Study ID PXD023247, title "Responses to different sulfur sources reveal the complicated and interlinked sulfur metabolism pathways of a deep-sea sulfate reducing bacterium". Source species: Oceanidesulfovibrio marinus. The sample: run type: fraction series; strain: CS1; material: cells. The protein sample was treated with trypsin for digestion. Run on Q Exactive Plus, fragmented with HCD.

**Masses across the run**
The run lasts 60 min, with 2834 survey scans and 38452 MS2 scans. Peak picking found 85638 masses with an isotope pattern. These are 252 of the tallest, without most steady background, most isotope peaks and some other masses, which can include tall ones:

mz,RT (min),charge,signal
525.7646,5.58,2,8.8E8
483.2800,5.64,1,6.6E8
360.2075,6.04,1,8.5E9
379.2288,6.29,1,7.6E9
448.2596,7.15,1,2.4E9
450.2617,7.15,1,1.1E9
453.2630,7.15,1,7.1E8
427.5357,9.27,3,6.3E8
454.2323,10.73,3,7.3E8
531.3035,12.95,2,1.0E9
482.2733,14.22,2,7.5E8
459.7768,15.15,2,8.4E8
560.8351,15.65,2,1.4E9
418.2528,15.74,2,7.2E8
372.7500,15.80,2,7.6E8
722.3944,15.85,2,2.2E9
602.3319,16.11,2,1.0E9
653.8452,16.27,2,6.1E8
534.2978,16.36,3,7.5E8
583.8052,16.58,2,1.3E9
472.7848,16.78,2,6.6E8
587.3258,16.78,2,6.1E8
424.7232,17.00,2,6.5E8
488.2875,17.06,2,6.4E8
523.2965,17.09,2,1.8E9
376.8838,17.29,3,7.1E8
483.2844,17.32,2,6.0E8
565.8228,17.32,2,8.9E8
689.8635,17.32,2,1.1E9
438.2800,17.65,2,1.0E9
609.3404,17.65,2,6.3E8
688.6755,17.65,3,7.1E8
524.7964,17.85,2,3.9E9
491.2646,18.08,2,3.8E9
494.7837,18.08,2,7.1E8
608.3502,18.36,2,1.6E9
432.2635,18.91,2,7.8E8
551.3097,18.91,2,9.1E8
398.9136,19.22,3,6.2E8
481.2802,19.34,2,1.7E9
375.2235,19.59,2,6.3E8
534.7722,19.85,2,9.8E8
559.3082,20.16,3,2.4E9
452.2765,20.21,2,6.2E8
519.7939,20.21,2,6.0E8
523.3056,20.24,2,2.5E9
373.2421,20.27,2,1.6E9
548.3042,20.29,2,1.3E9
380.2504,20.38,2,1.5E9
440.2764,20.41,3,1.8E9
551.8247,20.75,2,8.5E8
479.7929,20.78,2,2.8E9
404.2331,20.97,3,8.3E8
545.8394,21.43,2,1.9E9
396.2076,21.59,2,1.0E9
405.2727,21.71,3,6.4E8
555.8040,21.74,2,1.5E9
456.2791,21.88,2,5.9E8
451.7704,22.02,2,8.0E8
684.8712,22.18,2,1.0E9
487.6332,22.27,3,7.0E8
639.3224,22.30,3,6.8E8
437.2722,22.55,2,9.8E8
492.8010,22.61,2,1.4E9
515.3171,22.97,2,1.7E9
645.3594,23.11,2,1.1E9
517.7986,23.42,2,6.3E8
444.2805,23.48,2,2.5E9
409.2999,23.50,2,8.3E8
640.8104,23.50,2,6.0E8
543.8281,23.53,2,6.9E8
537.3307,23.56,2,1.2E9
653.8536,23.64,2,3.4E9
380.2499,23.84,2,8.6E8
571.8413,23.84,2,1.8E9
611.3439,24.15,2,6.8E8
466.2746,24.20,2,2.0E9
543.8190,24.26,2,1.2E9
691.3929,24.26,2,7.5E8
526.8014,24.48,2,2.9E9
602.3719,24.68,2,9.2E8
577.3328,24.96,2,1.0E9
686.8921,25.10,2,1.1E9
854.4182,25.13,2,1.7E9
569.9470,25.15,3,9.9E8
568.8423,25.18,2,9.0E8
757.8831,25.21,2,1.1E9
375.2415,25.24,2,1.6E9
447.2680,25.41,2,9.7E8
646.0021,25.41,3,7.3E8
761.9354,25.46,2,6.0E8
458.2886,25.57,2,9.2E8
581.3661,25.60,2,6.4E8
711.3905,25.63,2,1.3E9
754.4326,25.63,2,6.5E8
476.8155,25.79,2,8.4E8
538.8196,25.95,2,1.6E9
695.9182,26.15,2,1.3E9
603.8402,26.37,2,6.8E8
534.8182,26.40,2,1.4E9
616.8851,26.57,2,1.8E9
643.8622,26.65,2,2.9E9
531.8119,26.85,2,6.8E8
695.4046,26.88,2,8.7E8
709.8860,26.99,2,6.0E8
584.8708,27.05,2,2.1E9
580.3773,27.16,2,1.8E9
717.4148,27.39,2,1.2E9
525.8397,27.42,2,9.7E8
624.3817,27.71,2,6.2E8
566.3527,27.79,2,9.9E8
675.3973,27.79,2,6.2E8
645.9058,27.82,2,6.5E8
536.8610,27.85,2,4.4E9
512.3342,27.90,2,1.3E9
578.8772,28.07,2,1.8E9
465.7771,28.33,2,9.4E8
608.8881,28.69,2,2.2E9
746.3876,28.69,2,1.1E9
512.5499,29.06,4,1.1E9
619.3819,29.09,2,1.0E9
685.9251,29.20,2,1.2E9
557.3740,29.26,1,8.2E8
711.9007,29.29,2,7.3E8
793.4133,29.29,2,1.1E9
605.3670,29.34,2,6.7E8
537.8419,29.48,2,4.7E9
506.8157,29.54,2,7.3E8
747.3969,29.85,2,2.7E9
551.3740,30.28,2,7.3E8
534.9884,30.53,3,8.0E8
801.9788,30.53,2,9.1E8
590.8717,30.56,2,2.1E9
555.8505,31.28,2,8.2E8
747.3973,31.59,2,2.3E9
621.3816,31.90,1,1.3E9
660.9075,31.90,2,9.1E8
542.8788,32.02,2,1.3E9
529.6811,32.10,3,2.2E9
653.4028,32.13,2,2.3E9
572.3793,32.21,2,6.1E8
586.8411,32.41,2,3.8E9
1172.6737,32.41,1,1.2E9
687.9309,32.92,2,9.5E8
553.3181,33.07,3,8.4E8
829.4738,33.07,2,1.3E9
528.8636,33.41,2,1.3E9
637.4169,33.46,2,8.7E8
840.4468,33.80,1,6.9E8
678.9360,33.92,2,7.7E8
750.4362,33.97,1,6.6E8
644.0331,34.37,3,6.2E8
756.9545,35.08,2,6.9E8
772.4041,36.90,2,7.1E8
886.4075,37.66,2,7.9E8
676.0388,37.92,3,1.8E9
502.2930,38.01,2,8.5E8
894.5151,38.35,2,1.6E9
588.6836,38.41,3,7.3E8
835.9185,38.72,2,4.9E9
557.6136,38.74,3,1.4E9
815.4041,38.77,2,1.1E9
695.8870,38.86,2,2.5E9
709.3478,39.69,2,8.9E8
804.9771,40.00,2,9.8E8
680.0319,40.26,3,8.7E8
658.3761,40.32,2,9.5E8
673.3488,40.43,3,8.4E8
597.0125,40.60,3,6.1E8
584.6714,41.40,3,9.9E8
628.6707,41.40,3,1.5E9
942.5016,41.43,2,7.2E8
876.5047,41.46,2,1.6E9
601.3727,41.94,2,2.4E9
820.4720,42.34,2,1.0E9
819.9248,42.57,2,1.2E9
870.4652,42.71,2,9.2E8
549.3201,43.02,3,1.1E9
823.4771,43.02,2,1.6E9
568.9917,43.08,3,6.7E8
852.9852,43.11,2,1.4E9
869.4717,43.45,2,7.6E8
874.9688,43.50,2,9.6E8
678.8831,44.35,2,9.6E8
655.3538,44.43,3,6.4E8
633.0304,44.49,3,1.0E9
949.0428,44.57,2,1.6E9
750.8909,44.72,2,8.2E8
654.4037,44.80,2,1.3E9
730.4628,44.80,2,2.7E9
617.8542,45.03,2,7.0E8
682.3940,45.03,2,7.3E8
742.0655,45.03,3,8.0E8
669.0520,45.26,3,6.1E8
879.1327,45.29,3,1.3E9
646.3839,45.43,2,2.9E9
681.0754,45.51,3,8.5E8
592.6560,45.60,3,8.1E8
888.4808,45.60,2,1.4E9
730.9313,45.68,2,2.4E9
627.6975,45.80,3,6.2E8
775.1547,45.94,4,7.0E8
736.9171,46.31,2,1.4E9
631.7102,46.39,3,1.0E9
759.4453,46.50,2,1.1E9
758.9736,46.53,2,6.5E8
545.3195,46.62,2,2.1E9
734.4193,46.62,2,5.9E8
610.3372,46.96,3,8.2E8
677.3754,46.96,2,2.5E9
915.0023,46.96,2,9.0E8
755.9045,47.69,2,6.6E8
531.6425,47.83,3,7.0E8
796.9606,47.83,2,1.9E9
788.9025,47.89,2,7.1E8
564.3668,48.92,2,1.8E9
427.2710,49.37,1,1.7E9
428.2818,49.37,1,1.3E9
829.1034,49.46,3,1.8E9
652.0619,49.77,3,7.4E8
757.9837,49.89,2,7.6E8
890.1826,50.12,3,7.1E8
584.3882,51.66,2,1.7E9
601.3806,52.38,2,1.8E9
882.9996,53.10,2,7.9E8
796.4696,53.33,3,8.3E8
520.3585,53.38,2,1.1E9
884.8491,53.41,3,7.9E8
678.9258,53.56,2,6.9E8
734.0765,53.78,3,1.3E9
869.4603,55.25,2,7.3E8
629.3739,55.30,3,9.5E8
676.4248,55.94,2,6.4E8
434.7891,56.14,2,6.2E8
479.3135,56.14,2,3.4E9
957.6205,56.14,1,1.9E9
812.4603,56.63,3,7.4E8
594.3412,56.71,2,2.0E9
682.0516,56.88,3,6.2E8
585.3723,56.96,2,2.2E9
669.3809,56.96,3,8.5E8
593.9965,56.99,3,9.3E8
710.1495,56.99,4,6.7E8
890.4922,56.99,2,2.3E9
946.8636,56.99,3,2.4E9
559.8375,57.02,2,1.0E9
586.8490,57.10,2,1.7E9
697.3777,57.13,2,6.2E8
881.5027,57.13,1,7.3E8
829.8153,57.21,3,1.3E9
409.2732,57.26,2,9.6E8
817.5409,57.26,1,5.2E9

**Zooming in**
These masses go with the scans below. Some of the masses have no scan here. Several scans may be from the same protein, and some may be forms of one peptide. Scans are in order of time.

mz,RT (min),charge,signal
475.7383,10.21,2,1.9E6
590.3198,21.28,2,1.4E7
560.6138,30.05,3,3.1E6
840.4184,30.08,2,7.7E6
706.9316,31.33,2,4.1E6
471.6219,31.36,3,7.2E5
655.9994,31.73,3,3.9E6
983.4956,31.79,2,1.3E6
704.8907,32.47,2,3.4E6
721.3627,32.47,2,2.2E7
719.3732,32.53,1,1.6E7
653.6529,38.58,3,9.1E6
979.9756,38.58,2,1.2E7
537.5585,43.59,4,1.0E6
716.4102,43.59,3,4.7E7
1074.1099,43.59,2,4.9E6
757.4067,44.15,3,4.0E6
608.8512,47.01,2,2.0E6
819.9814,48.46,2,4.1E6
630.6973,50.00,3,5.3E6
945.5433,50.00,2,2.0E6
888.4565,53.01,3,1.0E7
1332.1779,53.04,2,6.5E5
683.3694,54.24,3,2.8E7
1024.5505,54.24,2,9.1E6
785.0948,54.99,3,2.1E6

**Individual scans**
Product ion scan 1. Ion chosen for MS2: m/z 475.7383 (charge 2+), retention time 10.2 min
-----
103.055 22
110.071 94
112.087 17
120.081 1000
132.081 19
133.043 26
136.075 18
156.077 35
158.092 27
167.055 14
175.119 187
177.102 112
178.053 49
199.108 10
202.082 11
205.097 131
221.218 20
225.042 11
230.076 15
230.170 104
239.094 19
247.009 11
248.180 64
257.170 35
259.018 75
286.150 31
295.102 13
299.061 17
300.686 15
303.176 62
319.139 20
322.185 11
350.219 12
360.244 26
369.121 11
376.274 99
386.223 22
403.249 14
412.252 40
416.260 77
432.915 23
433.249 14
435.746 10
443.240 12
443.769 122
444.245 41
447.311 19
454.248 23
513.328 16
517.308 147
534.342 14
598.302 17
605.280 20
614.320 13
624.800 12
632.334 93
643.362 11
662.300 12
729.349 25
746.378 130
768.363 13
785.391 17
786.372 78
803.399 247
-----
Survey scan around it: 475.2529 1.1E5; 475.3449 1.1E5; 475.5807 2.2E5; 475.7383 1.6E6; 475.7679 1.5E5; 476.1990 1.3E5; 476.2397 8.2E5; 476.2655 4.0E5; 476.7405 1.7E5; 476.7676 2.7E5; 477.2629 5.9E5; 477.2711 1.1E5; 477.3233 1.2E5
Likeliest peptide: FGNDTLQR
P(correct): 0.99
Not ruled out: none close
From: histidine kinase (E8L03_20030, A0ABX6NLE9)
Fragment matches:
y1 175.119
y2 303.176
y3 416.260
y4 517.308
y5 632.334
y6 746.378
y7 803.399
b2 205.097
b3 319.139
y1-NH3 158.092
y2-NH3 286.150
y5-H2O 614.320
y6-NH3 729.349
y7-H2O 785.391
y7-NH3 786.372
a2 177.102
internal-ND-CO 202.082
internal-ND 230.076
immonium R-NH3 112.087
immonium F 120.081

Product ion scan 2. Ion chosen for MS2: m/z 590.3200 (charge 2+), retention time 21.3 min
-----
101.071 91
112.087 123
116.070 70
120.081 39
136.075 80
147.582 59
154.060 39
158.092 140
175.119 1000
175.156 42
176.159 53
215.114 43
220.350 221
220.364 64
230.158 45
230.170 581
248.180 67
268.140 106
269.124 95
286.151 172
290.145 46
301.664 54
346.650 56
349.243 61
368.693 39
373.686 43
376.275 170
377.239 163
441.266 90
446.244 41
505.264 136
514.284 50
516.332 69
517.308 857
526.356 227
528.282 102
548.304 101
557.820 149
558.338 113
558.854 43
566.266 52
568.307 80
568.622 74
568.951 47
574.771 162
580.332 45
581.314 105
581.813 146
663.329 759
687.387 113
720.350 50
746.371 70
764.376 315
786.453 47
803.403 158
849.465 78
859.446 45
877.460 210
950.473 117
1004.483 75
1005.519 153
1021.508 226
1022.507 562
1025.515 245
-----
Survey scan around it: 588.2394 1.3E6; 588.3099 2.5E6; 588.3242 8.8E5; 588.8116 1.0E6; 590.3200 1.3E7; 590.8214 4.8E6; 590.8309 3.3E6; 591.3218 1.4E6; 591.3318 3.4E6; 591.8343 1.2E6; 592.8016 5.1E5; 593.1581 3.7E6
Relative to scan 1, this peptide measures about 229.16 Da heavier. Recurring here: that scan's y1, y4, y6 and y7. Shifted by that mass: scan 1's b3 to 548.304.
Likeliest peptide: (+229.16)-FGNDTLQR
P(correct): 0.99
Not ruled out: none close
From: histidine kinase (E8L03_20030, A0ABX6NLE9)
Fragment matches:
y1 175.119
y4 517.308
y6 746.371
y7 803.403
b1 377.239
b3 548.304
b4 663.329
b5 764.376
b6 877.460
b7 1005.519
y1-NH3 158.092
y2-NH3 286.151
b6-H2O 859.446
a1 349.243
a6 849.465
precursor-H2O^2+ 581.314
immonium Q 101.071
immonium R-NH3 112.087
immonium F 120.081
whole tag 230.170
precursor-H2O^2+ isotope 581.813

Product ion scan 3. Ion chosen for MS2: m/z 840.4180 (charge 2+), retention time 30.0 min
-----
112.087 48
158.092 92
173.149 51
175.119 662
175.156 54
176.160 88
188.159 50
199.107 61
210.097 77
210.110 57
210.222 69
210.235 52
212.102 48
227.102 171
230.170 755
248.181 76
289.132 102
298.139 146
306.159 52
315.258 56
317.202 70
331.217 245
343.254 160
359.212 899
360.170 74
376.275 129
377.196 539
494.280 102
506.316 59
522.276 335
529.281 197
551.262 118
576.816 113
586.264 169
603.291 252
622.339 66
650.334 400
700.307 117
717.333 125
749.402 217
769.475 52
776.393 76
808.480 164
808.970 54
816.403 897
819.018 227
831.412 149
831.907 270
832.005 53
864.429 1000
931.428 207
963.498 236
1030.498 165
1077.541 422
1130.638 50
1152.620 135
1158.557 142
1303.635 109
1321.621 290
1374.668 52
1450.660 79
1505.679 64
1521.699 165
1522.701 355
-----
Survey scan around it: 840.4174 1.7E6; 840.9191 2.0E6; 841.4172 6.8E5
Likeliest peptide: (+229.16)-EYQVDVNPEAMR
P(correct): 0.99
Not ruled out: none close
From: AcrB/AcrD/AcrF family protein (E8L03_18590, A0ABX6NJI0)
Fragment matches:
y1 175.119
y2 306.159
y3 377.196
y5 603.291
y6 717.333
y7 816.403
y8 931.428
y9 1030.498
y10 1158.557
y11 1321.621
b1 359.212
b2 522.276
b3 650.334
b4 749.402
b5 864.429
b6 963.498
b7 1077.541
b9 1303.635
b10 1374.668
y1-NH3 158.092
y2-NH3 289.132
y3-NH3 360.170
y5-NH3 586.264
y6-NH3 700.307
a1 331.217
a2 494.280
a3 622.339
precursor-H2O^2+ 831.412
precursor-NH3^2+ 831.907
internal-PE-CO 199.107
internal-NP 212.102
internal-PE 227.102
internal-PEA 298.139
immonium R-NH3 112.087
whole tag 230.170

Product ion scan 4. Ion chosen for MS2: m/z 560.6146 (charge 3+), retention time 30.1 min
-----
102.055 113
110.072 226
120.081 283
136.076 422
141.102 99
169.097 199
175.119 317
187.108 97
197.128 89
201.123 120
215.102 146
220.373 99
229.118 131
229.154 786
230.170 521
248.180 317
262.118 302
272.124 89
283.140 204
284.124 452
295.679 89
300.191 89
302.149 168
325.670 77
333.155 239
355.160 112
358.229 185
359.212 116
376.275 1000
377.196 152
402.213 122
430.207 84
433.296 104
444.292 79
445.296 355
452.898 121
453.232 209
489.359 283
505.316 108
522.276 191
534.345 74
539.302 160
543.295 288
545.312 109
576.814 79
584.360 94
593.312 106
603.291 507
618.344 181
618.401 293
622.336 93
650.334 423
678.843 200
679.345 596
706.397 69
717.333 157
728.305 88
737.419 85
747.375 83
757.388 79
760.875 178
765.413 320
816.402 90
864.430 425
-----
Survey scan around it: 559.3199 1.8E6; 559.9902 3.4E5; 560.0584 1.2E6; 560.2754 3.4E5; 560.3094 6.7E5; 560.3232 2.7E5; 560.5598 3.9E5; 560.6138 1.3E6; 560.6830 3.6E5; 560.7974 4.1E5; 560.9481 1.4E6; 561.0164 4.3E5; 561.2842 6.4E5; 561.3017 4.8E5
The same neutral mass as scan 3, in a different charge state and at about the same time. Shared peaks include scan 3's b2, b3, b5, y1, y3, y5, y6 and y7.
Likeliest peptide: (+229.16)-EYQVDVNPEAMR
P(correct): 0.99
Not ruled out: none close
From: AcrB/AcrD/AcrF family protein (E8L03_18590, A0ABX6NJI0)
Fragment matches:
y1 175.119
y3 377.196
y5 603.291
y5^2+ 302.149
y6 717.333
y7 816.402
b1 359.212
b2 522.276
b3 650.334
b5 864.430
a3 622.336
immonium E 102.055
immonium Y 136.076
whole tag 230.170

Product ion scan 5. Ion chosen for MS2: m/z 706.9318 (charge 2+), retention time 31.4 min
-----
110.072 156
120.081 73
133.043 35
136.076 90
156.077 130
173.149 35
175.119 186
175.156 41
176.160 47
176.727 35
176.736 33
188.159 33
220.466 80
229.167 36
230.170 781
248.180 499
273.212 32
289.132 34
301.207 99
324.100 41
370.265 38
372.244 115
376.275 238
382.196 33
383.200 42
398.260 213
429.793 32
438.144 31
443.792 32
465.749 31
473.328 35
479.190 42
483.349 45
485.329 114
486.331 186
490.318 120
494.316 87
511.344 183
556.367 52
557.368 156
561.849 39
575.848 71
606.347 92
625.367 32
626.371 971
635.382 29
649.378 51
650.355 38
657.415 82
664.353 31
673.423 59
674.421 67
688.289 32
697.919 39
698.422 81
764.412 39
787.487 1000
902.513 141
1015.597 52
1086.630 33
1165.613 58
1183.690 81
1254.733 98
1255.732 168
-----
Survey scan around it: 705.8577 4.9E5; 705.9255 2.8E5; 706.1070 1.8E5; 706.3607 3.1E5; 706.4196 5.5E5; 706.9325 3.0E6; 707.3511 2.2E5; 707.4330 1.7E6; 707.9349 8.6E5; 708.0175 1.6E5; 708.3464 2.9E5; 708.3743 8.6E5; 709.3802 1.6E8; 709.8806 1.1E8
Likeliest peptide: (+229.16)-PAIDPSINK(+229.16)
P(correct): 0.99
Not ruled out: none close
From: AcrB/AcrD/AcrF family protein (E8L03_18590, A0ABX6NJI0)
Fragment matches:
y1 376.275
y2 490.318
y5 787.487
y6 902.513
y7 1015.597
y8 1086.630
b2 398.260
b3 511.344
b4 626.371
a2 370.265
a3 483.349
precursor-H2O^2+ 697.919
precursor-NH3^2+ 698.422
whole tag 230.170

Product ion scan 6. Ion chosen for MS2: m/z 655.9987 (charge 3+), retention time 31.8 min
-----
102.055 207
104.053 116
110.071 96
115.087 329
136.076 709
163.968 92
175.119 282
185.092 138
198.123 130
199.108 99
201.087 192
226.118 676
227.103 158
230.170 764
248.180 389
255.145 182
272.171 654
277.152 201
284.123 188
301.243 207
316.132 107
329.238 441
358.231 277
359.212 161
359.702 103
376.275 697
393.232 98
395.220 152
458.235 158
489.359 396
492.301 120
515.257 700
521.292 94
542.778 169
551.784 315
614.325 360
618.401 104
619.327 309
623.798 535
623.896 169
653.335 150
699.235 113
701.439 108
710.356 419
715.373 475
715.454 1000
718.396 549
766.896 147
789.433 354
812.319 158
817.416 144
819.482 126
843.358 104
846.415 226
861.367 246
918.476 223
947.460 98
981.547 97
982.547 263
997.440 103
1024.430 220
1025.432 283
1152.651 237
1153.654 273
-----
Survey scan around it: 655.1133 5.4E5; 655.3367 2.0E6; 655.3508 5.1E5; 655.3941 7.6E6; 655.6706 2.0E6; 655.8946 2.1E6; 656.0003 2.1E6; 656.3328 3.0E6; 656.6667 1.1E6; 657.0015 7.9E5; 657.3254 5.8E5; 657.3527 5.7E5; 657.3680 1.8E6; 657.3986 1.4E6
Likeliest peptide: (+229.16)-EPYVAETTMTVGGEPR
P(correct): 0.99
Not ruled out: none close
From: histidine kinase (E8L03_20030, A0ABX6NLE9)
Fragment matches:
y1 175.119
y2 272.171
y4 458.235
y5 515.257
y6 614.325
y7 715.373
y8 846.415
y9 947.460
b1 359.212
b3 619.327
b4 718.396
b5 789.433
b6 918.476
y2-NH3 255.145
internal-GEP 284.123
immonium E 102.055
immonium M 104.053
immonium Y 136.076
whole tag 230.170

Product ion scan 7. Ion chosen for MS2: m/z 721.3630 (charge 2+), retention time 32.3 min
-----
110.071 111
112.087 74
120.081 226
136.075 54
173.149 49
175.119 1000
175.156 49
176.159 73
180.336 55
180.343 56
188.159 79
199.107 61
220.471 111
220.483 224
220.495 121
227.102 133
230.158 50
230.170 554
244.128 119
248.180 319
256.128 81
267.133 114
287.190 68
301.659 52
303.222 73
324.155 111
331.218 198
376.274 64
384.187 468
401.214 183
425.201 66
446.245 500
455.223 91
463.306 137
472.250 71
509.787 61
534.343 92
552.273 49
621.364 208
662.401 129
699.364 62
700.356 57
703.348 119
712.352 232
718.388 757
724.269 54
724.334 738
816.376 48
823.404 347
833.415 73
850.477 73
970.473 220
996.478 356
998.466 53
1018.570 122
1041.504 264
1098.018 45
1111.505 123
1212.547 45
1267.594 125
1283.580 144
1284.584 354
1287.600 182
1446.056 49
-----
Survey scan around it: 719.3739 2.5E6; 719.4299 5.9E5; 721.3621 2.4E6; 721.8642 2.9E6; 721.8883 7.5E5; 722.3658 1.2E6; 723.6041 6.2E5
Likeliest peptide: (+229.16)-TDYDVFAPER
P(correct): 0.99
Not ruled out: none close
From: histidine kinase (E8L03_20030, A0ABX6NLE9)
Fragment matches:
y1 175.119
y3 401.214
y4 472.250
y6 718.388
y7 833.415
y8 996.478
y9 1111.505
b1 331.218
b2 446.245
b4 724.334
b5 823.404
b6 970.473
b7 1041.504
b9 1267.594
y3-NH3 384.187
y4-NH3 455.223
a1 303.222
precursor-H2O^2+ 712.352
internal-PE-CO 199.107
internal-PE 227.102
immonium R-NH3 112.087
immonium F 120.081
immonium Y 136.075
whole tag 230.170

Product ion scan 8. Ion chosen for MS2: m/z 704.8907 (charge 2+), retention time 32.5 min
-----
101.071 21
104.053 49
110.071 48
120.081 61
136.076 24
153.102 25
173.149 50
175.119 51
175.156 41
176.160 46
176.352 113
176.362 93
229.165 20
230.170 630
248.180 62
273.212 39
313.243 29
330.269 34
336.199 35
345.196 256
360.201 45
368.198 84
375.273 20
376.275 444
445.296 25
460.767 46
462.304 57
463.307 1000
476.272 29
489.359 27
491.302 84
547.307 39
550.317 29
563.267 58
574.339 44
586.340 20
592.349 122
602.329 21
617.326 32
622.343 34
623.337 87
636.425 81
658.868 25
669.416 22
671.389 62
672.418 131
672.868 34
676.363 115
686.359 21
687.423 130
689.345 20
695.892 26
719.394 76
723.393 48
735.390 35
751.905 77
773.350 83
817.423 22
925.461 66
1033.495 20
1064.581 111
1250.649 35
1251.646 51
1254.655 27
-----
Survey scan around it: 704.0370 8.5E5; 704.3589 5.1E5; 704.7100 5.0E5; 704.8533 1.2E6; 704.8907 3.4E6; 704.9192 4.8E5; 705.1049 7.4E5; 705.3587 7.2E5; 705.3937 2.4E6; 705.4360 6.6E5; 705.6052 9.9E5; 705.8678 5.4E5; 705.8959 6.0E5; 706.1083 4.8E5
Likeliest peptide: (+229.16)-DPSEDFIK(+229.16)
P(correct): 0.98
Not ruled out: none close
From: Signal peptidase I (lepB, A0A6P1ZBX4)
Fragment matches:
y1 376.275
y2 489.359
y3 636.425
y7 1064.581
b1 345.196
b5 773.350
b7 1033.495
immonium F 120.081
whole tag 230.170

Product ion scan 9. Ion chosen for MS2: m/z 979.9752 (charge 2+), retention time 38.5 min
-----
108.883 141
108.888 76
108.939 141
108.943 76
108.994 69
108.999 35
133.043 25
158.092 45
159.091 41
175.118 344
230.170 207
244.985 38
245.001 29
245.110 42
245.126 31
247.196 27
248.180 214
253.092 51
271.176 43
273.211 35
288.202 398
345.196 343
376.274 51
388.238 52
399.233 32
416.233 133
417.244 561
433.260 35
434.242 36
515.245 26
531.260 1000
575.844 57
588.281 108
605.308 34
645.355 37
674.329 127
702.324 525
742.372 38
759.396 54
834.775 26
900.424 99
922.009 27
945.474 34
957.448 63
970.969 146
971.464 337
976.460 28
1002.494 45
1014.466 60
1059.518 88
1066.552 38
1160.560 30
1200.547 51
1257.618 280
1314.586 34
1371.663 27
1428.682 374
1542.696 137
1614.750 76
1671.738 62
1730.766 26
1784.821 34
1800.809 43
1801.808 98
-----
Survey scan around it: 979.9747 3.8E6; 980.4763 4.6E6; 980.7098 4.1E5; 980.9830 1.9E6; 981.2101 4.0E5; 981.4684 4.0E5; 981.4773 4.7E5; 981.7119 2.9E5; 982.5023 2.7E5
Likeliest peptide: (+229.16)-DADGNPTGGWNLDELR
P(correct): 0.99
Not ruled out: none close
From: AcrB/AcrD/AcrF family protein (E8L03_18590, A0ABX6NJI0)
Fragment matches:
y1 175.118
y2 288.202
y3 417.244
y5 645.355
y6 759.396
y7 945.474
y8 1002.494
y9 1059.518
y10 1160.560
y11 1257.618
y12 1371.663
y13 1428.682
y15 1614.750
b1 345.196
b2 416.233
b3 531.260
b4 588.281
b5 702.324
b7 900.424
b8 957.448
b9 1014.466
b10 1200.547
b11 1314.586
b13 1542.696
b14 1671.738
b15 1784.821
y1-NH3 158.092
y2-NH3 271.176
y3-H2O 399.233
y4-NH3 515.245
y6-NH3 742.372
a2 388.238
a5 674.329
precursor-H2O^2+ 970.969
precursor-NH3^2+ 971.464
immonium W 159.091
whole tag 230.170

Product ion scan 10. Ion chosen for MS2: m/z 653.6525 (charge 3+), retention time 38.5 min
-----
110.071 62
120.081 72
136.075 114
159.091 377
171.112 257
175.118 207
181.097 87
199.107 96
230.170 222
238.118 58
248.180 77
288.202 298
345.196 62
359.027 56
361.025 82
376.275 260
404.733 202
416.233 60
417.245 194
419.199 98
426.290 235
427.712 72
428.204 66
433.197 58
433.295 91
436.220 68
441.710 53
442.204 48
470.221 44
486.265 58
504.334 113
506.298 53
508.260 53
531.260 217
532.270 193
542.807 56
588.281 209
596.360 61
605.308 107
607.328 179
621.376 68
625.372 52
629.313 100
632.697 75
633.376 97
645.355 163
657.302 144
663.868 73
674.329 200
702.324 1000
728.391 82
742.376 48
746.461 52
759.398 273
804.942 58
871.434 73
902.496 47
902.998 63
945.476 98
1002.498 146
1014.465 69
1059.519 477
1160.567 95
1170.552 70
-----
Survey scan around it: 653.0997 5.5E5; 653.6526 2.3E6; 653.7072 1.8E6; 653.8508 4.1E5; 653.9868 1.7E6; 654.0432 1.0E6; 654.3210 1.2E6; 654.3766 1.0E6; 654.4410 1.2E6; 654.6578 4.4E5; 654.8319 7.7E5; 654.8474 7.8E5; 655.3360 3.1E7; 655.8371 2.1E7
Same neutral mass as scan 9, at another charge and at about the same time. Recurring here: scan 9's y2, y3, y5, y6, y7, y8, y9 and y10.
Likeliest peptide: (+229.16)-DADGNPTGGWNLDELR
P(correct): 0.99
Not ruled out: none close
From: AcrB/AcrD/AcrF family protein (E8L03_18590, A0ABX6NJI0)
Fragment matches:
y1 175.118
y2 288.202
y3 417.245
y4 532.270
y5 645.355
y6 759.398
y7 945.476
y8 1002.498
y9 1059.519
y10 1160.567
y11^2+ 629.313
b1 345.196
b2 416.233
b3 531.260
b4 588.281
b5 702.324
b9 1014.465
y6-NH3 742.376
a5 674.329
internal-PT-CO 171.112
internal-PT-H2O 181.097
internal-PT 199.107
immonium W 159.091
whole tag 230.170

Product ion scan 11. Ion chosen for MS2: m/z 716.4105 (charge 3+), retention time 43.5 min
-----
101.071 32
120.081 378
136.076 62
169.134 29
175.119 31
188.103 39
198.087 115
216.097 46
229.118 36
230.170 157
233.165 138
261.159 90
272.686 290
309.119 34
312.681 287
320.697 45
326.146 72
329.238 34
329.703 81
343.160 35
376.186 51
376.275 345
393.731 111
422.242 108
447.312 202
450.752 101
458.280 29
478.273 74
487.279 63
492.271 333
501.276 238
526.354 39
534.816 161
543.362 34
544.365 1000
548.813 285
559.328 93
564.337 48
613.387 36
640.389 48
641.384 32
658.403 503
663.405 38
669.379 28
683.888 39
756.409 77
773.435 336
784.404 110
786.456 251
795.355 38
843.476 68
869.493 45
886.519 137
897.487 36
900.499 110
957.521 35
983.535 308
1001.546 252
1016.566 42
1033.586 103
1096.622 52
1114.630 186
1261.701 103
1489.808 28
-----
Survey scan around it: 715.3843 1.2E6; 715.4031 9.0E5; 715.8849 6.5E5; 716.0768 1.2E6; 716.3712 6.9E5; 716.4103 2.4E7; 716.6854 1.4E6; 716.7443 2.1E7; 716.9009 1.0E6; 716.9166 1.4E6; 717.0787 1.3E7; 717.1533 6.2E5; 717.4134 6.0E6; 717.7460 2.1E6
Likeliest peptide: (+229.16)-VETVQGGTLFIDNPAK(+229.16)
P(correct): 0.99
Not ruled out: none close
From: Elongation factor 4 (lepA, A0A6P1ZBW1)
Fragment matches:
y1 376.275
y2 447.312
y3 544.365
y3^2+ 272.686
y5 773.435
y6 886.519
y7 1033.586
b1 329.238
b2 458.280
b3 559.328
b4 658.403
b5 786.456
b6 843.476
b7 900.499
b8 1001.546
b9 1114.630
b10 1261.701
b12 1489.808
y3-H2O 526.354
y4-NH3 641.384
y5-NH3 756.409
y6-NH3 869.493
y7-NH3 1016.566
b4-H2O 640.389
b8-H2O 983.535
b9-H2O 1096.622
internal-GGT-H2O 198.087
internal-GGT 216.097
internal-ID 229.118
internal-LF-CO 233.165
internal-LF 261.159
internal-IDN 343.160
internal-FID 376.186
immonium Q 101.071
immonium F 120.081
whole tag 230.170

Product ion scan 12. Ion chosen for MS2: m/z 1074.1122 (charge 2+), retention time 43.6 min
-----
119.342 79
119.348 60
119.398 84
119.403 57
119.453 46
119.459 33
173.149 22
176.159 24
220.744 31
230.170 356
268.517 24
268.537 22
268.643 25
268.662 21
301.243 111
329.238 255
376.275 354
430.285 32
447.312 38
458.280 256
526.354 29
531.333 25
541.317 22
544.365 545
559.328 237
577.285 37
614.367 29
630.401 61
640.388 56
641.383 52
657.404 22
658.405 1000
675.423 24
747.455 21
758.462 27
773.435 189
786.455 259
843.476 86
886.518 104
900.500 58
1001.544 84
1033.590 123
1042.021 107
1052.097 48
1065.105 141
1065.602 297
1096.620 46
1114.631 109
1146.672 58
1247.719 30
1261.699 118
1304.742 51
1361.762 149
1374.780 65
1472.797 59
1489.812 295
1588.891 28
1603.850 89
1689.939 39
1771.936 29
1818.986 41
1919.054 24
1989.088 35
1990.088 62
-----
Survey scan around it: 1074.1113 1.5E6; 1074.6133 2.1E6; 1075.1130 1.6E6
Same neutral mass as scan 11, at another charge and at about the same time. Recurring here: scan 11's b10, b12, y1, y2, y3, y5, y6 and y7.
Likeliest peptide: (+229.16)-VETVQGGTLFIDNPAK(+229.16)
P(correct): 0.99
Not ruled out: none close
From: Elongation factor 4 (lepA, A0A6P1ZBW1)
Fragment matches:
y1 376.275
y2 447.312
y3 544.365
y5 773.435
y6 886.518
y7 1033.590
y8 1146.672
y9 1247.719
y10 1304.742
y11 1361.762
y13 1588.891
y14 1689.939
y15 1818.986
b1 329.238
b2 458.280
b3 559.328
b5 786.455
b6 843.476
b7 900.500
b8 1001.544
b9 1114.631
b10 1261.699
b11 1374.780
b12 1489.812
b13 1603.850
b15 1771.936
y3-H2O 526.354
y4-NH3 641.383
b3-H2O 541.317
b4-H2O 640.388
b9-H2O 1096.620
a1 301.243
a2 430.285
a3 531.333
a5 758.462
precursor-H2O^2+ 1065.105
precursor-NH3^2+ 1065.602
whole tag 230.170

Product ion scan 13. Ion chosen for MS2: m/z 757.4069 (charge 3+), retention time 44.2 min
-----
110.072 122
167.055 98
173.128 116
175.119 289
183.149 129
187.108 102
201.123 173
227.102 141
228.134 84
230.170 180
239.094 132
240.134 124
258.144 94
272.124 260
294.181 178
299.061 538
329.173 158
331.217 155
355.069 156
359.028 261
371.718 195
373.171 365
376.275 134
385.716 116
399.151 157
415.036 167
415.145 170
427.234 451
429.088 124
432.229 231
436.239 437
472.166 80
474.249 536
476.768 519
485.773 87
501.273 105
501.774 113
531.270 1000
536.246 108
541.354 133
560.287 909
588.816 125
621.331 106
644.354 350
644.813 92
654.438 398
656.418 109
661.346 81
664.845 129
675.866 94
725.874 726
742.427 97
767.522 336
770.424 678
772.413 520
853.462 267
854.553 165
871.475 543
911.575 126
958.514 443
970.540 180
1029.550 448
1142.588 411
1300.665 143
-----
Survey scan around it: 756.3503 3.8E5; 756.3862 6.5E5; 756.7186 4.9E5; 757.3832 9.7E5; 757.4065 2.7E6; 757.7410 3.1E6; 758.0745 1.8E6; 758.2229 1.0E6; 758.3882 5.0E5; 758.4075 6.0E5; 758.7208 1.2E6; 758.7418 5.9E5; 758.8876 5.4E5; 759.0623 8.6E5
Likeliest peptide: (+229.16)-SDQPITVGDVASVQLGPAMR
P(correct): 0.99
Not ruled out: none close
From: AcrB/AcrD/AcrF family protein (E8L03_18590, A0ABX6NJI0)
Fragment matches:
y1 175.119
y4 474.249
y5 531.270
y6 644.354
y7 772.413
y8^2+ 436.239
y9 958.514
y10 1029.550
y13 1300.665
b2 432.229
b3 560.287
b5 770.424
b6 871.475
b7 970.540
b9 1142.588
b6-H2O 853.462
a5 742.427
internal-TV-CO 173.128
internal-SV 187.108
internal-TV 201.123
internal-VQ 228.134
internal-TVG-H2O 240.134
internal-TVG 258.144
internal-VGD 272.124
internal-TVGD 373.171
whole tag 230.170

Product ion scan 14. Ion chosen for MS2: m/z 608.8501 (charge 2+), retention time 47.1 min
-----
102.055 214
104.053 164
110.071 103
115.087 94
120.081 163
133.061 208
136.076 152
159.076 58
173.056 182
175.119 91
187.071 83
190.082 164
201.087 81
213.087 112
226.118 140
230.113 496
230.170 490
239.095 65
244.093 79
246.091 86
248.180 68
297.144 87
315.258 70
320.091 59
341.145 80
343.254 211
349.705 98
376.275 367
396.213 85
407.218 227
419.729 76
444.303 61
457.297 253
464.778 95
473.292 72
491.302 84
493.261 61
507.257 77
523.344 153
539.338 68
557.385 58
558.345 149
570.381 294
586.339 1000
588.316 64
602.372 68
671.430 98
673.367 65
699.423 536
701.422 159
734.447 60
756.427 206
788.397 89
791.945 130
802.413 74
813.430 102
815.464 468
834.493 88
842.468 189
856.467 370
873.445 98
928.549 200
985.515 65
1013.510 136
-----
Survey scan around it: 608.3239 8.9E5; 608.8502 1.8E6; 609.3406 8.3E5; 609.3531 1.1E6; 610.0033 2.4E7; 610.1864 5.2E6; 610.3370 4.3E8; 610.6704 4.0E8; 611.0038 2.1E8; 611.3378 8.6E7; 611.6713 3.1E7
Likeliest peptide: (+229.16)-QVLMNLVGN
P(correct): 0.99
Not ruled out: none close
From: histidine kinase (E8L03_20030, A0ABX6NLE9)
Fragment matches:
y1 133.061
y2 190.082
b2 457.297
b3 570.381
b4 701.422
b5 815.464
b6 928.549
y2-NH3 173.056
immonium M 104.053
whole tag 230.170

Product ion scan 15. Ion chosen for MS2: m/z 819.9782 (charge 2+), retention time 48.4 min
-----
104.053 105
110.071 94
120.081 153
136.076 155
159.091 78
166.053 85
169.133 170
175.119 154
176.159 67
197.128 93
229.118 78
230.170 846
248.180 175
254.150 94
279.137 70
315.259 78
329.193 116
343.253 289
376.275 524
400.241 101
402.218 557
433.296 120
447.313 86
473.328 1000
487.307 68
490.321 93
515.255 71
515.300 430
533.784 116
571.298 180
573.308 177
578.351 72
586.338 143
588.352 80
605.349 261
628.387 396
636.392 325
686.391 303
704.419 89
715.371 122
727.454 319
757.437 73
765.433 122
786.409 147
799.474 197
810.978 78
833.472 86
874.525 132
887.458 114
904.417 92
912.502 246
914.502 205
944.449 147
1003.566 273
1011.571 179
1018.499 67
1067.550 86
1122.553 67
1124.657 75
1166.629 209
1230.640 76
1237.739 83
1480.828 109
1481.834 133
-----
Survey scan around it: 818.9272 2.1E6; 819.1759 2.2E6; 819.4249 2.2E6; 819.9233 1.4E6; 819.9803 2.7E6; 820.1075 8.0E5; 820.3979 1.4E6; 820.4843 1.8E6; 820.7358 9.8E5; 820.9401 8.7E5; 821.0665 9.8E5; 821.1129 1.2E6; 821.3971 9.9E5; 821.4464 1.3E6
Likeliest peptide: (+229.16)-GDIIVFEYPK(+229.16)
P(correct): 0.99
Not ruled out: none close
From: Signal peptidase I (lepB, A0A6P1ZBX4)
Fragment matches:
y1 376.275
y2 473.328
y3 636.392
y4 765.433
y5 912.502
y6 1011.571
y7 1124.657
y8 1237.739
b2 402.218
b3 515.300
b4 628.387
b5 727.454
b6 874.525
b7 1003.566
b8 1166.629
a3 487.307
precursor-H2O^2+ 810.978
internal-DI 229.118
immonium F 120.081
immonium Y 136.076
whole tag 230.170
Probable second peptide in the scan: (+229.16)-DLDLIDSTGAMM(+15.99)TASLADAM(+15.99)R (3+, m/z 820.40): y1 175.119, b3 573.308, b4 686.391, b5 799.474, b6 914.502, b10 1230.640

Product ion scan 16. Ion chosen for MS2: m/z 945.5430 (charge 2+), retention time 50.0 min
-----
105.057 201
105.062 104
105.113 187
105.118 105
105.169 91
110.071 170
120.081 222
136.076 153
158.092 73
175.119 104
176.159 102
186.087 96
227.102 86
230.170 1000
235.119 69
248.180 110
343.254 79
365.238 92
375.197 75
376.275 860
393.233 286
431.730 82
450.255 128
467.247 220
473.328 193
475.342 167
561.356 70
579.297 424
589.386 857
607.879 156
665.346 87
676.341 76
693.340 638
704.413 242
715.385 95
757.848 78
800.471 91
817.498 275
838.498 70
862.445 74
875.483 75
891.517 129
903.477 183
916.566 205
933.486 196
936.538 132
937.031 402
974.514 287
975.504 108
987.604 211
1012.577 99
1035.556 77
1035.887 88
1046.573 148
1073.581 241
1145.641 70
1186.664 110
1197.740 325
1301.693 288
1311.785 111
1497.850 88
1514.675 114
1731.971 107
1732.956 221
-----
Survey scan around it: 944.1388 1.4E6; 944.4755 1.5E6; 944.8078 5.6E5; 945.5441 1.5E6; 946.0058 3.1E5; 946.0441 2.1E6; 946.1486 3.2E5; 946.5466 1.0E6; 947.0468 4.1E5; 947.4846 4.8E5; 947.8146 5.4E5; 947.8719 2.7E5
Likeliest peptide: (+229.16)-YGENPLAVIDNVK(+229.16)
P(correct): 0.99
Not ruled out: none close
From: AcrB/AcrD/AcrF family protein (E8L03_18590, A0ABX6NJI0)
Fragment matches:
y1 376.275
y2 475.342
y3 589.386
y4 704.413
y5 817.498
y6 916.566
y7 987.604
y9 1197.740
y10 1311.785
y12 1497.850
b1 393.233
b2 450.255
b3 579.297
b4 693.340
b6 903.477
b7 974.514
b8 1073.581
b9 1186.664
b10 1301.693
y5-NH3 800.471
a1 365.238
a4 665.346
a6 875.483
precursor-H2O^2+ 936.538
precursor-NH3^2+ 937.031
immonium Y 136.076
whole tag 230.170

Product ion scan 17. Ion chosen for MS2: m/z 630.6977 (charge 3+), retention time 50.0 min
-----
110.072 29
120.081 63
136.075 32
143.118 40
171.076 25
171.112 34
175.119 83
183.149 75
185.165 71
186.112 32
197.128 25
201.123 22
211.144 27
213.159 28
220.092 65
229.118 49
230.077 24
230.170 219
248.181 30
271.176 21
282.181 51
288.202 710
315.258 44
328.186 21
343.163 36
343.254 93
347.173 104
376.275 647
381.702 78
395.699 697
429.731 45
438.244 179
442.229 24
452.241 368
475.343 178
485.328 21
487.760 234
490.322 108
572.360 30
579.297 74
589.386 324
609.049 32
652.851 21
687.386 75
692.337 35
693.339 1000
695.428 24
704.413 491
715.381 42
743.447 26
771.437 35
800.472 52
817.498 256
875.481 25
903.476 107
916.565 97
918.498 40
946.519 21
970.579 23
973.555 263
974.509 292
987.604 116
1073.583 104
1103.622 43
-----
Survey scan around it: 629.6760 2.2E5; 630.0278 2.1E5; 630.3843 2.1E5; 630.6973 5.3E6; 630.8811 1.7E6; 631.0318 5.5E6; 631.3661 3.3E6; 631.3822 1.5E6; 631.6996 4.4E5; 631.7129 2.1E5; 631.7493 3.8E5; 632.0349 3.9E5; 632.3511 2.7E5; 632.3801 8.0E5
Same neutral mass as scan 16, at another charge and at about the same time. The peaks in common include that scan's b8, y1, y2, y3, y4, y5, y6 and y7.
Likeliest peptide: (+229.16)-YGENPLAVIDNVK(+229.16)
P(correct): 0.99
Not ruled out: none close
From: AcrB/AcrD/AcrF family protein (E8L03_18590, A0ABX6NJI0)
Fragment matches:
y1 376.275
y2 475.343
y3 589.386
y4 704.413
y5 817.498
y6 916.565
y7 987.604
b3 579.297
b4 693.339
b6 903.476
b7 974.509
b8 1073.583
y3-NH3 572.360
y4-NH3 687.386
y5-NH3 800.472
y7-NH3 970.579
a6 875.481
a7 946.519
internal-AV-CO 143.118
internal-AV 171.112
internal-PL-CO 183.149
internal-VI-CO 185.165
internal-ID-CO 201.123
internal-PL 211.144
internal-VI 213.159
internal-ID 229.118
internal-DN 230.077
internal-PLA 282.181
internal-VID 328.186
internal-IDN 343.163
internal-VIDN 442.229
immonium Y 136.075
whole tag 230.170

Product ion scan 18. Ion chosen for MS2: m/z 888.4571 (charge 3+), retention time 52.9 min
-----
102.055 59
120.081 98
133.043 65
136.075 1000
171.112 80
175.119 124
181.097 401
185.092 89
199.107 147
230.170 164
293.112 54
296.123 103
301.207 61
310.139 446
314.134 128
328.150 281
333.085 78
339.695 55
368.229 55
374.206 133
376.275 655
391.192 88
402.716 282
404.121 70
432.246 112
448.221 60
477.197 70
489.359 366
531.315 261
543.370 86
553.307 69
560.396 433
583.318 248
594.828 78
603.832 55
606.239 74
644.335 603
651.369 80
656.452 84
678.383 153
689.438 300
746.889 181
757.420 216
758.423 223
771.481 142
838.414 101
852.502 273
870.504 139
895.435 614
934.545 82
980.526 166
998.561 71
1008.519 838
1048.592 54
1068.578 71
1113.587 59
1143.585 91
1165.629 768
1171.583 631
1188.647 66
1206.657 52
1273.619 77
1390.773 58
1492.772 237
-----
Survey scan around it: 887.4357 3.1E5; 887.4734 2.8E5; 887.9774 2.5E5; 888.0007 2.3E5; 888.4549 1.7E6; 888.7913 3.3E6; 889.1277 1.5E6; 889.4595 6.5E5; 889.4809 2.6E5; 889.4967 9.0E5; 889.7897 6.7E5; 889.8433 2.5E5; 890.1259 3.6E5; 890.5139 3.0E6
Likeliest peptide: (+229.16)-AMVFC(+57.02)GLYPTEPSEYEALK(+229.16)
P(correct): 0.99
Not ruled out: none close
From: Elongation factor 4 (lepA, A0A6P1ZBW1)
Fragment matches:
y1 376.275
y2 489.359
y3 560.396
y4 689.438
y5 852.502
y7 1068.578
y8 1165.629
y8^2+ 583.318
y11 1492.772
y11^2+ 746.889
b1 301.207
b2 432.246
b3 531.315
b4 678.383
b5 838.414
b6 895.435
b7 1008.519
b8 1171.583
y3-NH3 543.370
a7 980.526
a8 1143.585
internal-GL 171.112
internal-PT-H2O 181.097
internal-PS 185.092
internal-PT 199.107
internal-EY 293.112
internal-EPS-H2O 296.123
internal-PTE-H2O 310.139
internal-EPS 314.134
internal-PTE 328.150
internal-LYP 374.206
internal-PSEY 477.197
internal-PSEYE 606.239
immonium E 102.055
immonium F 120.081
immonium C(cam) 133.043
immonium Y 136.075
whole tag 230.170

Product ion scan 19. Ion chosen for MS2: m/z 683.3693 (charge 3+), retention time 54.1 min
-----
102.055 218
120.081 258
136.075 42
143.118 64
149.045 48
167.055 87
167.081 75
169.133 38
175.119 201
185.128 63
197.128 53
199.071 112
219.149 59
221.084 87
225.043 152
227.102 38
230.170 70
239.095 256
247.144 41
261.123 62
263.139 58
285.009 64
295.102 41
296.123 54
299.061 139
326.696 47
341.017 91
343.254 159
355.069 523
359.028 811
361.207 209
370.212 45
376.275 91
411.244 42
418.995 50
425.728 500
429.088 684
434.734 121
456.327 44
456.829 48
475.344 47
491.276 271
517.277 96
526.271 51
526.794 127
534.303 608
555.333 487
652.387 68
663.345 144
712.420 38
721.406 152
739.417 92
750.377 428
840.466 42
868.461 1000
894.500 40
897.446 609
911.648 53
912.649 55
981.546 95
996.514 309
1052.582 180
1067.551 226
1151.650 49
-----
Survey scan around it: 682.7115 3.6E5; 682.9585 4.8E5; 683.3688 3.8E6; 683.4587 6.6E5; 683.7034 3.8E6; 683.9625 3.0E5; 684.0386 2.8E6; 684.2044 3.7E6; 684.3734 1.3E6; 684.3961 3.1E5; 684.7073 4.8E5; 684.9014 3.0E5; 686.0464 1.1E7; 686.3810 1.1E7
Likeliest peptide: (+229.16)-LPDPSEIAVFSEPYVR
P(correct): 0.99
Not ruled out: none close
From: Elongation factor 4 (lepA, A0A6P1ZBW1)
Fragment matches:
y1 175.119
y4 534.303
y5 663.345
y6 750.377
y7 897.446
y8 996.514
y9 1067.551
b1 343.254
b3 555.333
b4 652.387
b5 739.417
b6 868.461
b7 981.546
b8 1052.582
b9 1151.650
y4-NH3 517.277
b5-H2O 721.406
a6 840.466
internal-IA 185.128
internal-VF-CO 219.149
internal-EP 227.102
internal-VF 247.144
internal-PY 261.123
internal-YV 263.139
immonium E 102.055
immonium F 120.081
immonium Y 136.075
whole tag 230.170

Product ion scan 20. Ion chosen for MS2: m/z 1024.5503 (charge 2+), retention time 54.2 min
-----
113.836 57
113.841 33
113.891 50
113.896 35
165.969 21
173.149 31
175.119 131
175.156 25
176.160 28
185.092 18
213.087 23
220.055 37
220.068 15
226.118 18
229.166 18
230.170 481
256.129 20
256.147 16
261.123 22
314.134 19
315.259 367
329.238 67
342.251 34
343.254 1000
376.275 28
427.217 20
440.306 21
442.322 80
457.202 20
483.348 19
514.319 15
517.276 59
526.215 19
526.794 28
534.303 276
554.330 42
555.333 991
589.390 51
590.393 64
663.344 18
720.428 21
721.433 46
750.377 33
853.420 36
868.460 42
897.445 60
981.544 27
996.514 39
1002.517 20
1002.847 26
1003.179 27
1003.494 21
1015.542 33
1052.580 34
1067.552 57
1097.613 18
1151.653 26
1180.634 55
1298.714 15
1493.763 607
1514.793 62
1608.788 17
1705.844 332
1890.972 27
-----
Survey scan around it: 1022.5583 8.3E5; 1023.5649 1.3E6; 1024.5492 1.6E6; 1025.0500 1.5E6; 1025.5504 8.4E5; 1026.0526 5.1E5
The same neutral mass as scan 19, at another charge and at about the same time. The peaks in common include scan 19's b9, y1, y4, y5, y6, y7, y8 and y9.
Likeliest peptide: (+229.16)-LPDPSEIAVFSEPYVR
P(correct): 0.99
Not ruled out: none close
From: Elongation factor 4 (lepA, A0A6P1ZBW1)
Fragment matches:
y1 175.119
y4 534.303
y5 663.344
y6 750.377
y7 897.445
y8 996.514
y9 1067.552
y10 1180.634
y13 1493.763
y14 1608.788
y15 1705.844
y15^2+ 853.420
b1 343.254
b2 440.306
b3 555.333
b6 868.460
b7 981.544
b8 1052.580
b9 1151.653
b10 1298.714
b12 1514.793
y4-NH3 517.276
a1 315.259
precursor-H2O^2+ 1015.542
internal-PS 185.092
internal-PD 213.087
internal-PY 261.123
internal-PSE 314.134
internal-PSEI 427.217
internal-PDPSE 526.215
whole tag 230.170

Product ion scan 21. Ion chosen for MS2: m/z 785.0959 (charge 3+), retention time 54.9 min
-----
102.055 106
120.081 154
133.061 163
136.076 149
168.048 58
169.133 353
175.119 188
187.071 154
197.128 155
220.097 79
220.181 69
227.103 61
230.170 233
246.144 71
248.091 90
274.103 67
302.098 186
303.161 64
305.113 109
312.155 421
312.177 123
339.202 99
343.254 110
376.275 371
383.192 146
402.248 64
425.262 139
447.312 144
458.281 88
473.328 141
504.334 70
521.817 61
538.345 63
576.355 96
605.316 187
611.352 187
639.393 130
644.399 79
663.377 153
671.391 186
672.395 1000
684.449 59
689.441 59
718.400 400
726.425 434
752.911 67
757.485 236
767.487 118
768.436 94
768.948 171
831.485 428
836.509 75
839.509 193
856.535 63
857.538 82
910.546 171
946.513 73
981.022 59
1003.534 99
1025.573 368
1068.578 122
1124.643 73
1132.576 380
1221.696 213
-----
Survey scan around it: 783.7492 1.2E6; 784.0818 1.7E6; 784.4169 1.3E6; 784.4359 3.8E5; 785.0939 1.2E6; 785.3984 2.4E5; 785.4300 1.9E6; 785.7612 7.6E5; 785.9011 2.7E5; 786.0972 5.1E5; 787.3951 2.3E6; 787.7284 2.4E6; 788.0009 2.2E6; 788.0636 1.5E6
Likeliest peptide: (+229.16)-LDM(+15.99)LIN(+0.98)GEPVDALSTIIHR
P(correct): 0.99
Not ruled out: none close
From: Elongation factor 4 (lepA, A0A6P1ZBW1)
Fragment matches:
y1 175.119
y2 312.177
y3 425.262
y4 538.345
y5 639.393
y6 726.425
y7 839.509
y8 910.546
y9 1025.573
y10 1124.643
y11 1221.696
y11^2+ 611.352
b1 343.254
b2 458.281
b3 605.316
b4 718.400
b5 831.485
b6 946.513
b7 1003.534
b8 1132.576
b5-CH4SO 767.487
b8-CH4SO 1068.578
internal-N(+0.98)GE 302.098
internal-PVD 312.155
internal-GEPV 383.192
immonium E 102.055
whole tag 230.170

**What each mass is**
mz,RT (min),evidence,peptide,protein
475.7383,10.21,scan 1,FGNDTLQR,histidine kinase (A0ABX6NLE9)
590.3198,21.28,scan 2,(+229.16)-FGNDTLQR,histidine kinase (A0ABX6NLE9)
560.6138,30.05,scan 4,(+229.16)-EYQVDVNPEAMR,AcrB/AcrD/AcrF family protein (A0ABX6NJI0)
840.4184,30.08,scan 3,(+229.16)-EYQVDVNPEAMR,AcrB/AcrD/AcrF family protein (A0ABX6NJI0)
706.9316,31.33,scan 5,(+229.16)-PAIDPSINK(+229.16),AcrB/AcrD/AcrF family protein (A0ABX6NJI0)
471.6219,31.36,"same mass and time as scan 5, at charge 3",(+229.16)-PAIDPSINK(+229.16),AcrB/AcrD/AcrF family protein (A0ABX6NJI0)
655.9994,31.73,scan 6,(+229.16)-EPYVAETTMTVGGEPR,histidine kinase (A0ABX6NLE9)
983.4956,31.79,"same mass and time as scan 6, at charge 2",(+229.16)-EPYVAETTMTVGGEPR,histidine kinase (A0ABX6NLE9)
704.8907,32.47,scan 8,(+229.16)-DPSEDFIK(+229.16),lepB
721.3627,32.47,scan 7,(+229.16)-TDYDVFAPER,histidine kinase (A0ABX6NLE9)
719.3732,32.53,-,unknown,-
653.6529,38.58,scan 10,(+229.16)-DADGNPTGGWNLDELR,AcrB/AcrD/AcrF family protein (A0ABX6NJI0)
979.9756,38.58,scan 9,(+229.16)-DADGNPTGGWNLDELR,AcrB/AcrD/AcrF family protein (A0ABX6NJI0)
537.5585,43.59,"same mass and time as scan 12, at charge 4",(+229.16)-VETVQGGTLFIDNPAK(+229.16),lepA
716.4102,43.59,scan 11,(+229.16)-VETVQGGTLFIDNPAK(+229.16),lepA
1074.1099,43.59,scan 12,(+229.16)-VETVQGGTLFIDNPAK(+229.16),lepA
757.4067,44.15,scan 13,(+229.16)-SDQPITVGDVASVQLGPAMR,AcrB/AcrD/AcrF family protein (A0ABX6NJI0)
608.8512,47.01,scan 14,(+229.16)-QVLMNLVGN,histidine kinase (A0ABX6NLE9)
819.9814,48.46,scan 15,(+229.16)-GDIIVFEYPK(+229.16),lepB
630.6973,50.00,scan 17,(+229.16)-YGENPLAVIDNVK(+229.16),AcrB/AcrD/AcrF family protein (A0ABX6NJI0)
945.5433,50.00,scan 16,(+229.16)-YGENPLAVIDNVK(+229.16),AcrB/AcrD/AcrF family protein (A0ABX6NJI0)
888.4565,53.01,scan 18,(+229.16)-AMVFC(+57.02)GLYPTEPSEYEALK(+229.16),lepA
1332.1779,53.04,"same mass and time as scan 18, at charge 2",(+229.16)-AMVFC(+57.02)GLYPTEPSEYEALK(+229.16),lepA
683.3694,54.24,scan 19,(+229.16)-LPDPSEIAVFSEPYVR,lepA
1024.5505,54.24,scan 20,(+229.16)-LPDPSEIAVFSEPYVR,lepA
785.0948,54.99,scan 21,(+229.16)-LDM(+15.99)LIN(+0.98)GEPVDALSTIIHR,lepA

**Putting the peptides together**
- Scans 1, 2, 6, 7 and 14: 4 peptides of histidine kinase (E8L03_20030, A0ABX6NLE9). These scans cover residues 158-165, 330-339, 355-370 and 666-674 of its 919 residues.
- Scans 3, 4, 5, 9, 10, 13, 16 and 17: 5 peptides of AcrB/AcrD/AcrF family protein (E8L03_18590, A0ABX6NJI0). These scans cover residues 173-188, 217-228, 283-302, 322-334 and 847-855 of its 1302 residues.
- Scans 8 and 15: 2 peptides of Signal peptidase I (lepB, A0A6P1ZBX4). These scans cover residues 78-95 of its 199 residues.
- Scans 11, 12, 18, 19, 20 and 21: 4 peptides of Elongation factor 4 (lepA, A0A6P1ZBW1). These scans cover residues 296-314, 377-408 and 487-505 of its 601 residues.